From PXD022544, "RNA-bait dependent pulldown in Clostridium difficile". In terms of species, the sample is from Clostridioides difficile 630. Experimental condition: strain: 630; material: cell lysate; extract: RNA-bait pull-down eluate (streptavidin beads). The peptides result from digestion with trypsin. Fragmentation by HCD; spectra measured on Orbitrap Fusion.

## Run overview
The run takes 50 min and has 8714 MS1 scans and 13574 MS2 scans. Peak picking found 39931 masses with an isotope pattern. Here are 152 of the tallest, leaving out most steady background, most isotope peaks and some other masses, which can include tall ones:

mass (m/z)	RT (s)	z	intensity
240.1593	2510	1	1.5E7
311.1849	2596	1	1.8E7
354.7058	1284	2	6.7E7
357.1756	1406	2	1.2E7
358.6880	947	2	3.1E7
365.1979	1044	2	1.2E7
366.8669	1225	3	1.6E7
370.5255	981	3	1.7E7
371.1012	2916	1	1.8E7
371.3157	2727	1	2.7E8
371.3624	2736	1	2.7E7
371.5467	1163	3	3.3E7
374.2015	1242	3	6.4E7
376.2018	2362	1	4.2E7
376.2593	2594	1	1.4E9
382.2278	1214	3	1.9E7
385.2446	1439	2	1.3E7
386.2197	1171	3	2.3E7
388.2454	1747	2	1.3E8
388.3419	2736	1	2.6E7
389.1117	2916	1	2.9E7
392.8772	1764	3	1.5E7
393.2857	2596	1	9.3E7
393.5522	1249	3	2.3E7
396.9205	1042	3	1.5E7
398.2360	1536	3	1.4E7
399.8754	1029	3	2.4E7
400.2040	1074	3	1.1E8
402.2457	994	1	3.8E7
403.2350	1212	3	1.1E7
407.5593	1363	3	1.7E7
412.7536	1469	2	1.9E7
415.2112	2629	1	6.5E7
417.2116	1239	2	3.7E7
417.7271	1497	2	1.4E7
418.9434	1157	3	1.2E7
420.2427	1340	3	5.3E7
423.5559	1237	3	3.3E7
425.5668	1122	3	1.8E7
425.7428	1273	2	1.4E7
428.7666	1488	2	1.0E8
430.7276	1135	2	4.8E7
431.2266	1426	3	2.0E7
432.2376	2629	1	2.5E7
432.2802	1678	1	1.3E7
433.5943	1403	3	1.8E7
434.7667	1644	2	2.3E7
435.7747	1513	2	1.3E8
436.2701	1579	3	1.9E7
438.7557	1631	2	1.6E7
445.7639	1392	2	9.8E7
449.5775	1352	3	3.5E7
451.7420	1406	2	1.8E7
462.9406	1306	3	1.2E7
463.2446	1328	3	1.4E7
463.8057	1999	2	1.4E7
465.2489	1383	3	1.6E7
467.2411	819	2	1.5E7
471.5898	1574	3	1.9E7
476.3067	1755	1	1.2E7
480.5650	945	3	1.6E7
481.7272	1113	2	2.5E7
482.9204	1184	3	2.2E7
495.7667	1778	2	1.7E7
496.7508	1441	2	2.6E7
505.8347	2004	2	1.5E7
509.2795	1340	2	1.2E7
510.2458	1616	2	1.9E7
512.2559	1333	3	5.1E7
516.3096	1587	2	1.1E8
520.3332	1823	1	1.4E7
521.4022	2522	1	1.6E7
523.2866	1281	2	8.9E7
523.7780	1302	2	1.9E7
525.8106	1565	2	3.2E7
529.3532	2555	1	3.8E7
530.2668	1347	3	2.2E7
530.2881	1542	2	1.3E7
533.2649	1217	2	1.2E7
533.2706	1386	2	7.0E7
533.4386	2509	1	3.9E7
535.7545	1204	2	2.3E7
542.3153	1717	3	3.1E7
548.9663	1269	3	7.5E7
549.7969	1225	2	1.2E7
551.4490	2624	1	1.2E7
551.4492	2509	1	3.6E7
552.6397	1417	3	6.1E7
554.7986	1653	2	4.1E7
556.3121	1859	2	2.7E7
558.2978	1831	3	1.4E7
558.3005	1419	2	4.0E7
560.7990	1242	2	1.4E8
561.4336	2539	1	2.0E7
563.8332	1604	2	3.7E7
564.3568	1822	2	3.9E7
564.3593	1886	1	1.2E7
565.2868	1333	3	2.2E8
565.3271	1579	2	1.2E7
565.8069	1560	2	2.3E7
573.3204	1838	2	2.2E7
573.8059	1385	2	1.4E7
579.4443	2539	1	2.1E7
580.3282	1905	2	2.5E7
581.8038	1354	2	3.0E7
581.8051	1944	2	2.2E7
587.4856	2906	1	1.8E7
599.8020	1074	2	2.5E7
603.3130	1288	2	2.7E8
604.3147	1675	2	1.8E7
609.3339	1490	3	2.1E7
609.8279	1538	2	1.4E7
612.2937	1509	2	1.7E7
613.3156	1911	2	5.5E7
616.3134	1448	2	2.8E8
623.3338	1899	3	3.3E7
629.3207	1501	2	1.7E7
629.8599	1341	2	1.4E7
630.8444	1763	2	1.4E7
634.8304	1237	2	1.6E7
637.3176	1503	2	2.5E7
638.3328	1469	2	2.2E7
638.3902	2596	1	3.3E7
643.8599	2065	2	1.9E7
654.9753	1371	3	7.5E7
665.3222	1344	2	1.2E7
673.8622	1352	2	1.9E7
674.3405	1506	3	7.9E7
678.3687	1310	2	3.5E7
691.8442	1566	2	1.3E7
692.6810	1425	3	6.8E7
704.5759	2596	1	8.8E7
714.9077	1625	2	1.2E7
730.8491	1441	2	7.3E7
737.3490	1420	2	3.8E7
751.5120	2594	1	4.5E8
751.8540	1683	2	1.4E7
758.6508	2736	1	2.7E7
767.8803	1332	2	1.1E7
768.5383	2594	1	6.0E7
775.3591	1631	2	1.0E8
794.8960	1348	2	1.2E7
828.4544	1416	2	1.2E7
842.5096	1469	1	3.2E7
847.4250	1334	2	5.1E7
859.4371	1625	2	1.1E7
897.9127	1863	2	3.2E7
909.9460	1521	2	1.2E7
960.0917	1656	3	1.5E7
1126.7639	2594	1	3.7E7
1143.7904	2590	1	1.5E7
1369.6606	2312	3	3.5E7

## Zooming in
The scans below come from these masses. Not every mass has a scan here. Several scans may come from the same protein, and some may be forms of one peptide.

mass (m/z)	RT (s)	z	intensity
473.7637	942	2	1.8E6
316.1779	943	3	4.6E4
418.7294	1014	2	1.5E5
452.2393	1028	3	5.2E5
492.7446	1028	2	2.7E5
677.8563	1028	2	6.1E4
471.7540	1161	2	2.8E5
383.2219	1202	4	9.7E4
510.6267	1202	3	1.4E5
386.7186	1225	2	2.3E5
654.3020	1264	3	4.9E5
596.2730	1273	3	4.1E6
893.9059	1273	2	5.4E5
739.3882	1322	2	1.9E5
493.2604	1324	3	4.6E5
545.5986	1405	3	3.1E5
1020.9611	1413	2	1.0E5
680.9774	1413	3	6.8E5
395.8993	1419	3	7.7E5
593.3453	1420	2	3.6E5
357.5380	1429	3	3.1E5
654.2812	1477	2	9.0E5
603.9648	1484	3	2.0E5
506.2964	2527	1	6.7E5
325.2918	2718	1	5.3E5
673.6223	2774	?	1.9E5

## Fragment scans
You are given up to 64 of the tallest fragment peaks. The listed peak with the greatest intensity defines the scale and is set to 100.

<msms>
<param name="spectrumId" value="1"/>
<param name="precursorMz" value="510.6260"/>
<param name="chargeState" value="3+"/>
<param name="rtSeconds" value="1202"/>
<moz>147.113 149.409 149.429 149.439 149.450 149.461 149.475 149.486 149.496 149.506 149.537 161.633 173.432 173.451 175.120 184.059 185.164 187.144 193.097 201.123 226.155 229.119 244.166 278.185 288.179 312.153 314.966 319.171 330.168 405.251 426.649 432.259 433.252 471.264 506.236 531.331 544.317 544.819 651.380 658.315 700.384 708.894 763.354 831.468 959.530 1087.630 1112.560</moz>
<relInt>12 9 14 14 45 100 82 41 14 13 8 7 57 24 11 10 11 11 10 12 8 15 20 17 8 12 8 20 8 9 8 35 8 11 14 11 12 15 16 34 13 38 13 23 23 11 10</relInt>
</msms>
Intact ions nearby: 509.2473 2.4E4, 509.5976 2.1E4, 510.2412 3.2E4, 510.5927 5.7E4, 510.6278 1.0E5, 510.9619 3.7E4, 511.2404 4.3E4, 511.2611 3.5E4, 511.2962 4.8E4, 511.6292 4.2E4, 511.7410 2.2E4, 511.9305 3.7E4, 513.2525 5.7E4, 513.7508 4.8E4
Labelled peaks:
ion	m/z
y1	175.120
y3	319.171
y4	432.259
y5	531.331
y8	831.468
y9	959.530
y10	1087.630
y10++	544.317
y12++	651.380
y13++	708.894
b2	229.119
b3	330.168
y9-H2O++	471.264
y13-NH3++	700.384
b3-H2O	312.153
a2	201.123
y10++ isotope	544.819
Top hit: IDTIKQGDKVIGSR
Reliability: 0.99

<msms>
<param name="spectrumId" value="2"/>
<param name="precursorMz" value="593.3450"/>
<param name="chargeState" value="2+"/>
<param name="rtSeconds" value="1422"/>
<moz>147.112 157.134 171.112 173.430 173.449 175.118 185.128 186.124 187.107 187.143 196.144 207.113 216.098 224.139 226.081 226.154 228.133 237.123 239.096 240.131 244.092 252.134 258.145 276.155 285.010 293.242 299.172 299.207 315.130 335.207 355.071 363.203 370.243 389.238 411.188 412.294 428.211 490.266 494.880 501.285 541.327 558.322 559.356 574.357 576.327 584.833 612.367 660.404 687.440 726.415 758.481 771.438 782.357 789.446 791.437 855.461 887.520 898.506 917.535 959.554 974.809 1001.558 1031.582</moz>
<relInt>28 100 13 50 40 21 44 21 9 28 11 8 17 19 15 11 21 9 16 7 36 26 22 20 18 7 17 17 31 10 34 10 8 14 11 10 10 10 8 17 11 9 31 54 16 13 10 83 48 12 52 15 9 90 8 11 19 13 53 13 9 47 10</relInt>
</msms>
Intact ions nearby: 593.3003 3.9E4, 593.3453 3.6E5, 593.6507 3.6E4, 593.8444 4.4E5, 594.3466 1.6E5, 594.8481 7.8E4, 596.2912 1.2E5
Labelled peaks:
ion	m/z
y1	147.112
y2	276.155
y3	389.238
y5	574.357
y6	687.440
y7	758.481
y8	887.520
y9	1001.558
y9++	501.285
b2	185.128
b3	299.172
b4	428.211
y2-H2O	258.145
b4-NH3	411.188
a2	157.134
p-NH3++	584.833
internal-LGK	299.207
internal-NEA	315.130
internal-ALGK	370.243
internal-LGKI	412.294
Top hit: ALNEALGKIEK
Reliability: 0.99

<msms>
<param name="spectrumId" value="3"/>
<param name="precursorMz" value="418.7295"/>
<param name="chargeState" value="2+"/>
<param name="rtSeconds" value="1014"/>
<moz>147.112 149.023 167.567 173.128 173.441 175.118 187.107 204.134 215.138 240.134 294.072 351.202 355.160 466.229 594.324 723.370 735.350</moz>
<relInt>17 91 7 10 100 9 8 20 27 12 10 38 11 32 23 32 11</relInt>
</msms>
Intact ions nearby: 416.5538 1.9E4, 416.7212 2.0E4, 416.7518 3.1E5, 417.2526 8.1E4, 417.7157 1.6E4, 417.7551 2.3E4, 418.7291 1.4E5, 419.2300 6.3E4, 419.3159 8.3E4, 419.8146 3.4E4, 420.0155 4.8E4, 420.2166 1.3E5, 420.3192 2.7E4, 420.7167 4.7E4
Labelled peaks:
ion	m/z
y1	147.112
y2	204.134
y3	351.202
y4	466.229
y5	594.324
y6	723.370
y2-NH3	187.107
a2	215.138
Top hit: IEKDFGK
Reliability: 0.99

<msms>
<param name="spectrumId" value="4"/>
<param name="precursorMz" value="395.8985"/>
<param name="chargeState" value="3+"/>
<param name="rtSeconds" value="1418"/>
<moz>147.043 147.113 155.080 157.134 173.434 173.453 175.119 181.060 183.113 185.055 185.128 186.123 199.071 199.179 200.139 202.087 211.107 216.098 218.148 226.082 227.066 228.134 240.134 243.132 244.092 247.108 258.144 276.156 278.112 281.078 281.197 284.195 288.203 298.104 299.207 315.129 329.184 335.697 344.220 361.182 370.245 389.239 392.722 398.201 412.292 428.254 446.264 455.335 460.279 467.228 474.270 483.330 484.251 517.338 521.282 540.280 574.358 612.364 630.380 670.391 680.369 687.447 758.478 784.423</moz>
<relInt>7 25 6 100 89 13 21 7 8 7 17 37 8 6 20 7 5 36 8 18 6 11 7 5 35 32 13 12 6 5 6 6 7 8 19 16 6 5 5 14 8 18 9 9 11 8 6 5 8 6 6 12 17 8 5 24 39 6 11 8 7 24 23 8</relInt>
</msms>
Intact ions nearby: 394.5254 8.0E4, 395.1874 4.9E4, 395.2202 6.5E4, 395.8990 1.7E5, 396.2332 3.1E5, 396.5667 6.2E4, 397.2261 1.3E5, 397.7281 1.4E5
Same neutral mass as scan 2, in a different charge state and at about the same time. Shared peaks include that scan's b2, y1, y2, y3, y5, y6 and y7.
Labelled peaks:
ion	m/z
y1	147.113
y2	276.156
y3	389.239
y4	517.338
y5	574.358
y6	687.447
y6++	344.220
y7	758.478
b2	185.128
y2-H2O	258.144
a2	157.134
internal-LGK	299.207
internal-NEA	315.129
internal-ALGK	370.245
internal-LGKI	412.292
internal-GKIE	428.254
Top hit: ALNEALGKIEK
Reliability: 0.99

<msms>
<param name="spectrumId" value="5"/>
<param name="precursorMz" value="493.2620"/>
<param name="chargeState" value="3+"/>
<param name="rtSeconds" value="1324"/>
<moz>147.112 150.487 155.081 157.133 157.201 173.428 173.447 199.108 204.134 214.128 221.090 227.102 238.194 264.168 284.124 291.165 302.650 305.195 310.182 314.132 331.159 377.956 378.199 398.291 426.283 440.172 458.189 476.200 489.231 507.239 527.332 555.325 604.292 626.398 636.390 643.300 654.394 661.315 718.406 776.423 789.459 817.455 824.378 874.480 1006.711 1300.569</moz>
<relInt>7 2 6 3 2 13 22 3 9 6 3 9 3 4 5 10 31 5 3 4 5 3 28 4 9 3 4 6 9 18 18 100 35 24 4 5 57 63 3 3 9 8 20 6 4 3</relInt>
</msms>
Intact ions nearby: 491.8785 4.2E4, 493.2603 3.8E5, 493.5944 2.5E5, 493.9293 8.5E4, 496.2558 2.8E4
Labelled peaks:
ion	m/z
y1	147.112
y2	204.134
y3	291.165
y4	378.199
y5	507.239
y6	604.292
y6++	302.650
y7	661.315
y7++	331.159
y8	824.378
b2	214.128
b4	426.283
b5	555.325
b6	654.394
b7	817.455
b8	874.480
y5-H2O	489.231
y7-H2O	643.300
b6-H2O	636.390
a5	527.332
a6	626.398
a7	789.459
internal-GP	155.081
internal-PE-CO	199.108
internal-YG	221.090
internal-PE	227.102
internal-GPE	284.124
internal-PES	314.132
internal-PESSG	458.189
Top hit: GRIVEVYGPESSGK
Reliability: 0.99

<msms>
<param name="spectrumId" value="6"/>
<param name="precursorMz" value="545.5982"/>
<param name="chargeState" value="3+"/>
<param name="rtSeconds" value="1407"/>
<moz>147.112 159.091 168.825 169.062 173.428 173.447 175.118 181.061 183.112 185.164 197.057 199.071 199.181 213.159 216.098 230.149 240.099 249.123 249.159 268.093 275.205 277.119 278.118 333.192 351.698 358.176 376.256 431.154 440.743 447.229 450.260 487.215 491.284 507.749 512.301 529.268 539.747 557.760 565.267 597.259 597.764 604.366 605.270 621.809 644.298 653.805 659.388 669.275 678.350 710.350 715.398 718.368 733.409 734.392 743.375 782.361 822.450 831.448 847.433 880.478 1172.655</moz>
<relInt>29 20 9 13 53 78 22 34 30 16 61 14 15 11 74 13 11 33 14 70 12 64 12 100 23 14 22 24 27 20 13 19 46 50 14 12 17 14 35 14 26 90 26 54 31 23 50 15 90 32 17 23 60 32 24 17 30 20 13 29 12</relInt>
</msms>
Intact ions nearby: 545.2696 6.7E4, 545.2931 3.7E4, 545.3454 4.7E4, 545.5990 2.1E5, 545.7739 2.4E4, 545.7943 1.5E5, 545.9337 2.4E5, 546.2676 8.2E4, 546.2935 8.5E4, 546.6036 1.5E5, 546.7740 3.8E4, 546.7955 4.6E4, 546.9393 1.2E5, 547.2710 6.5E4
Labelled peaks:
ion	m/z
y1	175.118
y5++	351.698
y8++	539.747
y9++	597.259
y10++	653.805
y11++	710.350
b2	216.098
y8-CH4SO++	507.749
y9-CH4SO++	565.267
y10-CH4SO++	621.809
y11-CH4SO++	678.350
b2-NH3	199.071
Top hit: SQLLDNM[+15.9949]DLERER
Reliability: 0.90

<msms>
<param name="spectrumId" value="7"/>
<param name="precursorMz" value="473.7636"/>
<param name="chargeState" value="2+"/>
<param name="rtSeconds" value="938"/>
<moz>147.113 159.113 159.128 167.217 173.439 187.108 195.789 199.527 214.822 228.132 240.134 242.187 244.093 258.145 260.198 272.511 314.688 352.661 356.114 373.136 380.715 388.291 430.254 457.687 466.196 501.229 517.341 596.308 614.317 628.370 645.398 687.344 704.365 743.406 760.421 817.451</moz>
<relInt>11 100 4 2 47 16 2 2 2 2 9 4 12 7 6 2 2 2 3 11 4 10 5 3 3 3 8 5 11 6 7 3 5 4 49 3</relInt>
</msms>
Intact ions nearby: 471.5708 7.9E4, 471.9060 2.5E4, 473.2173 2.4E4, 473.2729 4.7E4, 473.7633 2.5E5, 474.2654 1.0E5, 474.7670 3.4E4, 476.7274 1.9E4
Labelled peaks:
ion	m/z
y1	147.113
y2	260.198
y3	388.291
y4	517.341
y5	645.398
y6	760.421
y6++	380.715
y7++	430.254
b2	187.108
b6	687.344
y2-H2O	242.187
y5-NH3	628.370
y5-NH3++	314.688
y6-NH3	743.406
a2	159.113
internal-EK-H2O	240.134
internal-DQ	244.093
internal-EK	258.145
internal-DQE	373.136
internal-DQEK	501.229
Top hit: SVDQEKLK
Reliability: 0.99

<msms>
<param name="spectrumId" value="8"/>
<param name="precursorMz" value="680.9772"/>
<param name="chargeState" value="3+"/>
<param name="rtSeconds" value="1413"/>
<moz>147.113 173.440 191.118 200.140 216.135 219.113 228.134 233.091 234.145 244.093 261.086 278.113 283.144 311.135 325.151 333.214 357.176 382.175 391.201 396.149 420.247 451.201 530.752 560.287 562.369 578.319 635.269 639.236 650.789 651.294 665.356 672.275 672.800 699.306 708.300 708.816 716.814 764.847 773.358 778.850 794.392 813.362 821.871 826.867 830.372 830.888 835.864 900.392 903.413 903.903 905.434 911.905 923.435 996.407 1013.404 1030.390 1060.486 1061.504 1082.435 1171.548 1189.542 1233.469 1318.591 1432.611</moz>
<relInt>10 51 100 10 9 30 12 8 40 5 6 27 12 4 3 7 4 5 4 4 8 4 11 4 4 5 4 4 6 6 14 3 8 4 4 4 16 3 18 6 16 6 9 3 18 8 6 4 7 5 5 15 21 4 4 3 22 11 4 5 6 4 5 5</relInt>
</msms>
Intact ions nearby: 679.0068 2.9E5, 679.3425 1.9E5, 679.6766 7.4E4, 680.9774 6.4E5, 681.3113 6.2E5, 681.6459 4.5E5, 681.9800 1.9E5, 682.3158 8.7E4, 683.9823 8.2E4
Labelled peaks:
ion	m/z
y1	147.113
y2	234.145
y3	333.214
y4	420.247
y6	578.319
y7	665.356
y8	794.392
y9	923.435
y10	1060.486
y10++	530.752
y11	1189.542
y12	1318.591
y13	1432.611
y13++	716.814
y14++	773.358
y15++	830.372
y16++	911.905
b2	219.113
b3	382.175
y2-H2O	216.135
y9-H2O	905.434
y12-H2O++	650.789
y13-NH3++	708.300
y14-NH3++	764.847
y15-NH3++	821.871
a2	191.118
internal-NL-CO	200.140
internal-NL	228.134
internal-NE	244.093
internal-YN	278.113
internal-LNE	357.176
internal-YNL	391.201
y12-H2O++ isotope	651.294
Top hit: AFYNLNEEHEESGTSVSK
Reliability: 0.99

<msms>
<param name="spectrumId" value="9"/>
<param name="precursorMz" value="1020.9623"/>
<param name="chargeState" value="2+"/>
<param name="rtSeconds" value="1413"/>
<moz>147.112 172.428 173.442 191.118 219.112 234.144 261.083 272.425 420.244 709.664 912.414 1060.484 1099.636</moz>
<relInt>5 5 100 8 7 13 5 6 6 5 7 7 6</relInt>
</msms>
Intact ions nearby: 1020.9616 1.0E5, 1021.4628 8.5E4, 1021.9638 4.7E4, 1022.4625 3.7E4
The same neutral mass as scan 8, at another charge and at about the same time. The peaks in common include that scan's b2, y1, y2, y4 and y10.
Labelled peaks:
ion	m/z
y1	147.112
y2	234.144
y4	420.244
y10	1060.484
b2	219.112
a2	191.118
Top hit: AFYNLNEEHEESGTSVSK
Reliability: 0.90

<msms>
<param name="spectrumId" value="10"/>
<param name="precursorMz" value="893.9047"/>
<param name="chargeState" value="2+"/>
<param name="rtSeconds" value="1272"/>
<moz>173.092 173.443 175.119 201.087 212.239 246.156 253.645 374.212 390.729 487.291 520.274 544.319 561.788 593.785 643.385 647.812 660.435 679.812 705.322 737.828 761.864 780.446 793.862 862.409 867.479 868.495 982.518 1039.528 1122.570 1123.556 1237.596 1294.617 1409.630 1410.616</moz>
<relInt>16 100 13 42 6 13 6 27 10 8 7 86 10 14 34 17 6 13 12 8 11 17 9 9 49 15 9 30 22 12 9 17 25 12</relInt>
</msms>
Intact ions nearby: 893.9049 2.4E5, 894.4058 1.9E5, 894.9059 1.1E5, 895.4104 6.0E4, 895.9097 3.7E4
Labelled peaks:
ion	m/z
y1	175.119
y2	246.156
y3	374.212
y5	544.319
y6	643.385
y7	780.446
y8	867.479
y9	982.518
y10	1039.528
y10++	520.274
y11++	593.785
y13++	679.812
y15++	793.862
b2	201.087
y11-CH4SO	1122.570
y11-CH4SO++	561.788
y12-CH4SO	1237.596
y13-CH4SO	1294.617
y13-CH4SO++	647.812
y14-CH4SO	1409.630
y15-CH4SO++	761.864
a2	173.092
Top hit: AEIDGDM[+15.9949]GDSHVGLQAR
Reliability: 0.99

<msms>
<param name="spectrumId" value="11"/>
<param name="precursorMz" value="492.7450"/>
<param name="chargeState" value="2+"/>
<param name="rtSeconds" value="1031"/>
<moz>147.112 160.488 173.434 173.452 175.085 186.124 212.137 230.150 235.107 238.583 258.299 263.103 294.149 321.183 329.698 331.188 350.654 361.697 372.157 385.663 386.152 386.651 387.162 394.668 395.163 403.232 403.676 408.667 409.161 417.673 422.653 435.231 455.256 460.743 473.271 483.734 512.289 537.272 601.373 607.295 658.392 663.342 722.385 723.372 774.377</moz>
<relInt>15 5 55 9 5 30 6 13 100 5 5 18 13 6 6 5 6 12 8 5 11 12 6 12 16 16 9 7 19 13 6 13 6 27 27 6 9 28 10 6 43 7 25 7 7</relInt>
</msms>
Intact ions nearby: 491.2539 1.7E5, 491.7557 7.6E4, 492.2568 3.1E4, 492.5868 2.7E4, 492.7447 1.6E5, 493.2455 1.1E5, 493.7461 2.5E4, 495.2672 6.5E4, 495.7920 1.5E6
Labelled peaks:
ion	m/z
y1	147.112
y2	294.149
y5	537.272
y7	722.385
y7++	361.697
y8++	435.231
b2	263.103
y2-CH4SO	230.150
y5-CH4SO	473.271
y7-CH4SO	658.392
y7-CH4SO++	329.698
y8-CH4SO++	403.232
b8-CH4SO	774.377
a2	235.107
p-CH4SO++	460.743
p-H2O++	483.734
Top hit: DFGKGSVM[+15.9949]K
Reliability: 0.75
Lower-ranked matches: none of these (prob. 0.25)

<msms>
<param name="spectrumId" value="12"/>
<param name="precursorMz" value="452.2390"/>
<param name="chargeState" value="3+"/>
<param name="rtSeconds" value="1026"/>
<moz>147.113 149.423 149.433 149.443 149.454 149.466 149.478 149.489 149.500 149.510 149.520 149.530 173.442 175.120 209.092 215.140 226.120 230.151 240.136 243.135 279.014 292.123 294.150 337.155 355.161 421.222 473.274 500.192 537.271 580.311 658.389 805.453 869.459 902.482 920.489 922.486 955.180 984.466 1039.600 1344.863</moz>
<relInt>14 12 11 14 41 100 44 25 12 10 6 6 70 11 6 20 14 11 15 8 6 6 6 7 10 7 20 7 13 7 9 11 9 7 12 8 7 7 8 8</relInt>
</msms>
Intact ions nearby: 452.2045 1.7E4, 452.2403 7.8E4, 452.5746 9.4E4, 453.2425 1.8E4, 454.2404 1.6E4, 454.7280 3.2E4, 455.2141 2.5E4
Labelled peaks:
ion	m/z
y1	147.113
y2	294.150
y5	537.271
y8	869.459
b2	243.135
y2-CH4SO	230.151
y5-CH4SO	473.274
y7-CH4SO	658.389
y9-CH4SO	920.489
a2	215.140
Top hit: IEKDFGKGSVM[+15.9949]K
Reliability: 0.85
Lower-ranked matches: none of these (prob. 0.15)

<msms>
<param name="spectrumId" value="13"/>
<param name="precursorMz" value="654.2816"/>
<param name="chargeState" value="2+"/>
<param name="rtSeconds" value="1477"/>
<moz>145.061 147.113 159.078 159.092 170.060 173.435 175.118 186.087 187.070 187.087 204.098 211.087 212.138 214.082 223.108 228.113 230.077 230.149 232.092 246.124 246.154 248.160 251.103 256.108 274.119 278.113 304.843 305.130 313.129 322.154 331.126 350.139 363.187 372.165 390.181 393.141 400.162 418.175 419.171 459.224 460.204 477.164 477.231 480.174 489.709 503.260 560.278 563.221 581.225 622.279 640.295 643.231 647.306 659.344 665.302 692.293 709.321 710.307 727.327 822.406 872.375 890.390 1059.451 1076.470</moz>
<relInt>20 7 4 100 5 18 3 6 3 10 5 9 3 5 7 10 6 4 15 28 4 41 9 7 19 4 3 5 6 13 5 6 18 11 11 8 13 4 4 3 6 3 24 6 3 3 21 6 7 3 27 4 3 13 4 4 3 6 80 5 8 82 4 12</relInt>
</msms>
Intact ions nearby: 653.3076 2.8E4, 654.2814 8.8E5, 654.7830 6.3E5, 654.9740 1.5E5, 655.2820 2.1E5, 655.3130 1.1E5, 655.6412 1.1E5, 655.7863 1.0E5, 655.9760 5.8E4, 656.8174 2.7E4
Labelled peaks:
ion	m/z
y1	147.113
y2	248.160
y3	363.187
y4	477.231
y5	640.295
y6	727.327
y7	890.390
y8	1076.470
b2	145.061
b3	232.092
b4	418.175
y2-H2O	230.149
y4-H2O	459.224
y4-NH3	460.204
y5-H2O	622.279
y6-H2O	709.321
y7-H2O	872.375
y8-NH3	1059.451
b3-H2O	214.082
b4-H2O	400.162
b5-H2O	563.221
a3	204.098
internal-YS-CO	223.108
internal-ND	230.077
internal-SW-CO	246.124
internal-YS	251.103
internal-SW-H2O	256.108
internal-SW	274.119
internal-YN	278.113
internal-NDT	331.126
internal-YND	393.141
internal-SYND	480.174
immonium W	159.092
Top hit: SGSWYSYNDTK
Reliability: 0.99
Looks chimeric with: NAHSATTWSGQYVGGAEAR/3 at m/z 654.97, with y1 175.118, b2 186.087, y2 246.154, y5 503.260, y6 560.278, y7 659.344, y8 822.406

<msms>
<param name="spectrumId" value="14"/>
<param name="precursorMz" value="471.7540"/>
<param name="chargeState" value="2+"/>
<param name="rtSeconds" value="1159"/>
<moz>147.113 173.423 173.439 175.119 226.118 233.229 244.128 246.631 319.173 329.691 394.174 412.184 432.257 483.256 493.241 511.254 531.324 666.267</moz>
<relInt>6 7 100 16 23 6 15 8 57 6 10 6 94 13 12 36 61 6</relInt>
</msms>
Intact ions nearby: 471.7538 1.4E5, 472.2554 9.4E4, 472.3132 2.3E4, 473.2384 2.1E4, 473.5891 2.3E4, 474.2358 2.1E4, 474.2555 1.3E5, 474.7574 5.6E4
Compared with scan 1, the neutral mass is about 587.36 Da lighter. Shared peaks include that scan's y1, y3, y4 and y5.
Labelled peaks:
ion	m/z
y1	175.119
y3	319.173
y4	432.257
y5	531.324
b4	412.184
b5	511.254
b4-H2O	394.174
b5-H2O	493.241
a5	483.256
internal-DK	244.128
Top hit: [-17.0265]-QGDKVIGSR
Reliability: 0.99

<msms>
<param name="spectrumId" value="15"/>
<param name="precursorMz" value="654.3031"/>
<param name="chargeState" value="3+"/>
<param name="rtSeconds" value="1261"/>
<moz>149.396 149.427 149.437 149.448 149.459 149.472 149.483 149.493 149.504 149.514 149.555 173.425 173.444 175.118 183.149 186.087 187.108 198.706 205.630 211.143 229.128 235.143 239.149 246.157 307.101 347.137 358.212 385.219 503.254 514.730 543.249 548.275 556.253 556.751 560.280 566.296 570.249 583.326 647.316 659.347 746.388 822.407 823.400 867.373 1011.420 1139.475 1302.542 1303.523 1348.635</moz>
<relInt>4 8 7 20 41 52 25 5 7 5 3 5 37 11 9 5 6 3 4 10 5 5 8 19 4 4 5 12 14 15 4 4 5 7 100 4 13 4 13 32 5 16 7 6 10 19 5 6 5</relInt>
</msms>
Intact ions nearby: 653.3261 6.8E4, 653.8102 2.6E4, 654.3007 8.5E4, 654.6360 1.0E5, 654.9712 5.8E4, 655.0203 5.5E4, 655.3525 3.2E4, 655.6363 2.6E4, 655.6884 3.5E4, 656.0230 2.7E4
Labelled peaks: -
Top hit: unidentified

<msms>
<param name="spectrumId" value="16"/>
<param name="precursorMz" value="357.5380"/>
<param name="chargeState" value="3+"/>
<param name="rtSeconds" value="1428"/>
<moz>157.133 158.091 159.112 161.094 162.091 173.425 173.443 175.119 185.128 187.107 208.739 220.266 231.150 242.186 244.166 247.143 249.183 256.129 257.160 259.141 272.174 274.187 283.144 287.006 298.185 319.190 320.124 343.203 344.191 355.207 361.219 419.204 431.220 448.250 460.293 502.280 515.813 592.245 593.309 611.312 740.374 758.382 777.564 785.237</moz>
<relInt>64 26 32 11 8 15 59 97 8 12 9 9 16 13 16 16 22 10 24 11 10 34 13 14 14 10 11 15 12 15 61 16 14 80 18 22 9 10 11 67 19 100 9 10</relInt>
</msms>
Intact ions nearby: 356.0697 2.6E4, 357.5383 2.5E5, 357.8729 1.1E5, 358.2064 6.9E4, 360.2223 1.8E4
Labelled peaks:
ion	m/z
y1	175.119
y2	274.187
y3	361.219
y4	448.250
y5	611.312
y6	758.382
b2	185.128
b4	460.293
y1-NH3	158.091
y2-NH3	257.160
y3-NH3	344.191
y4-NH3	431.220
y5-H2O	593.309
y6-H2O	740.374
a2	157.133
internal-SV-CO	159.112
internal-SV	187.107
internal-LK	242.186
Top hit: ALKFYSSVR
Reliability: 0.99

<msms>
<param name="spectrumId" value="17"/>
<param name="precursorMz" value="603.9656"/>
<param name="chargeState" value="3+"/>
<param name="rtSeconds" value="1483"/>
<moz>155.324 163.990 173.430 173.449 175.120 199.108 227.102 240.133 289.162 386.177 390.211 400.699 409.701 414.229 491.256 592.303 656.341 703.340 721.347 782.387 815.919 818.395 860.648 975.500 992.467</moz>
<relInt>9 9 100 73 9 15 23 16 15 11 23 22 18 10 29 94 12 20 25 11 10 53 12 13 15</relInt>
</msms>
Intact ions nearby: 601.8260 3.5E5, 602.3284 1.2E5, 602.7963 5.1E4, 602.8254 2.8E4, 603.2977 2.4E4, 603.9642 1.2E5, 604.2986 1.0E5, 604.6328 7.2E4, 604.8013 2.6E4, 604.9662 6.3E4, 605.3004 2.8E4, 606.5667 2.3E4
Labelled peaks:
ion	m/z
y1	175.120
y3	289.162
y4	390.211
y5	491.256
y6	592.303
y7	721.347
y8	818.395
y8++	409.701
b4	414.229
y7-H2O	703.340
y8-H2O++	400.699
b2-H2O	240.133
b4-NH3++	199.108
b6-H2O	656.341
internal-PE	227.102
Top hit: EKVGIM[+15.9949]FGNPETTTGGR
Reliability: 0.99

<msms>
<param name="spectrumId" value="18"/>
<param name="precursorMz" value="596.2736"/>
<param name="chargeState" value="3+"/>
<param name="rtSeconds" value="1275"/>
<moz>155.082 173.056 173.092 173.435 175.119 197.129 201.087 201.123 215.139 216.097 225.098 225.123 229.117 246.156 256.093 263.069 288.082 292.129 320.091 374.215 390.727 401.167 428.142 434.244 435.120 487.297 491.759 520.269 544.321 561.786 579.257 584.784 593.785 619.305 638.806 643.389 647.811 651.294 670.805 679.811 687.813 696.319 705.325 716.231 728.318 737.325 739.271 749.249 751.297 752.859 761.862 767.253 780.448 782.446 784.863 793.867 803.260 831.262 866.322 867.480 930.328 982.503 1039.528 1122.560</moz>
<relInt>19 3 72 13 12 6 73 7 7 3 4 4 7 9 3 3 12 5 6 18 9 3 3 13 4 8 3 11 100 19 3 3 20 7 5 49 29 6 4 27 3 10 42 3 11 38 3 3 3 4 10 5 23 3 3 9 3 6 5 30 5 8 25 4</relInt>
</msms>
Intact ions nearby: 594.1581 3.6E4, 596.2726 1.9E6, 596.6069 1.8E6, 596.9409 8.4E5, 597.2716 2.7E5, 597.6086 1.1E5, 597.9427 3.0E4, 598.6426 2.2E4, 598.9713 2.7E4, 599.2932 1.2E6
The same neutral mass as scan 10, in a different charge state and at about the same time. The peaks in common include scan 10's y7, y8, y9, y10, y10++, y11++, y13++ and y15++.
Labelled peaks:
ion	m/z
y1	175.119
y2	246.156
y3	374.215
y4	487.297
y5	544.321
y6	643.389
y7	780.448
y7++	390.727
y8	867.480
y8++	434.244
y9	982.503
y9++	491.759
y10	1039.528
y10++	520.269
y11++	593.785
y12++	651.294
y13++	679.811
y14++	737.325
y15++	793.867
b2	201.087
y11-CH4SO	1122.560
y11-CH4SO++	561.786
y11-H2O++	584.784
y12-CH4SO++	619.305
y13-CH4SO++	647.811
y13-H2O++	670.805
y14-CH4SO++	705.325
y14-H2O++	728.318
y15-CH4SO++	761.862
y15-H2O++	784.863
a2	173.092
internal-DG	173.056
internal-ID-CO	201.123
internal-SH	225.098
internal-ID	229.117
internal-DM[+15.9949]	263.069
internal-DGD	288.082
internal-GDM[+15.9949]	320.091
internal-IDGD	401.167
internal-DGDM[+15.9949]	435.120
Top hit: AEIDGDM[+15.9949]GDSHVGLQAR
Reliability: 0.99

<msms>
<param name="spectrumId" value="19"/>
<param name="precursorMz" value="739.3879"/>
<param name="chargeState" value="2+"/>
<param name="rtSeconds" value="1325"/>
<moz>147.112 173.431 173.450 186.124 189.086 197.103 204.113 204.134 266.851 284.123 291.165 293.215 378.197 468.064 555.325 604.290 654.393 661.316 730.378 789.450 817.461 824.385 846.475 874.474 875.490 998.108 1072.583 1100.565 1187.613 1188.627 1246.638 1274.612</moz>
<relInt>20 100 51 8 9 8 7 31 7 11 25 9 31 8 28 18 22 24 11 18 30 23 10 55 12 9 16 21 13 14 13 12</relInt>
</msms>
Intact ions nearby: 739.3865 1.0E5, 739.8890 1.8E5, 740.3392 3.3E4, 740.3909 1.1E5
The same neutral mass as scan 5, in a different charge state and at about the same time. Recurring here: that scan's b8, y1, y2, y3, y4, y6, y7 and y8.
Labelled peaks:
ion	m/z
y1	147.112
y2	204.134
y3	291.165
y4	378.197
y6	604.290
y7	661.316
y8	824.385
b5	555.325
b6	654.393
b7	817.461
b8	874.474
b10	1100.565
b11	1187.613
b12	1274.612
y2-H2O	186.124
y12-H2O	1246.638
b2-NH3	197.103
a10	1072.583
p-H2O++	730.378
internal-GPE	284.123
Top hit: GRIVEVYGPESSGK
Reliability: 0.99

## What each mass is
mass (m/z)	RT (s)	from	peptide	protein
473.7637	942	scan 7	SVDQEKLK	recA
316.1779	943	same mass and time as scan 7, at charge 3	SVDQEKLK	recA
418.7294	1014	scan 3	IEKDFGK	recA
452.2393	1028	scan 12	IEKDFGKGSVM[+15.9949]K	recA
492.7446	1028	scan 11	DFGKGSVM[+15.9949]K (uncertain)	recA, if the peptide is right
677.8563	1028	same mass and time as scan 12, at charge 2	IEKDFGKGSVM[+15.9949]K	recA
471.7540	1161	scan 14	[-17.0265]-QGDKVIGSR	recA
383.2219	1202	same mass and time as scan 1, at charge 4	IDTIKQGDKVIGSR	recA
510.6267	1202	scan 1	IDTIKQGDKVIGSR	recA
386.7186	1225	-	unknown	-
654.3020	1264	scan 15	unknown	-
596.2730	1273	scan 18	AEIDGDM[+15.9949]GDSHVGLQAR	recA
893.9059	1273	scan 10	AEIDGDM[+15.9949]GDSHVGLQAR	recA
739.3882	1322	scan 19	GRIVEVYGPESSGK	recA
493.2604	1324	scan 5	GRIVEVYGPESSGK	recA
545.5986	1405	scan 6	SQLLDNM[+15.9949]DLERER	lepA
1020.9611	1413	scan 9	AFYNLNEEHEESGTSVSK	recA
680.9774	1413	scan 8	AFYNLNEEHEESGTSVSK	recA
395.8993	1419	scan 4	ALNEALGKIEK	recA
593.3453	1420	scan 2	ALNEALGKIEK	recA
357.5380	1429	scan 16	ALKFYSSVR	recA
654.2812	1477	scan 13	SGSWYSYNDTK	recA
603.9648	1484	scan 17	EKVGIM[+15.9949]FGNPETTTGGR	recA
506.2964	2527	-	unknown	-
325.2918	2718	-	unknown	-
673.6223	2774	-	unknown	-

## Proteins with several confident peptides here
- Scans 1, 2, 3, 4, 5, 7, 8, 9, 10, 12, 13, 14, 16, 17, 18 and 19: 12 peptides of Protein RecA (recA, Q18BJ4). These scans cover residues 2-29, 60-73, 154-170, 198-223, 229-242, 288-298 and 326-343 of its 348 residues. Scan 11 may belong here too.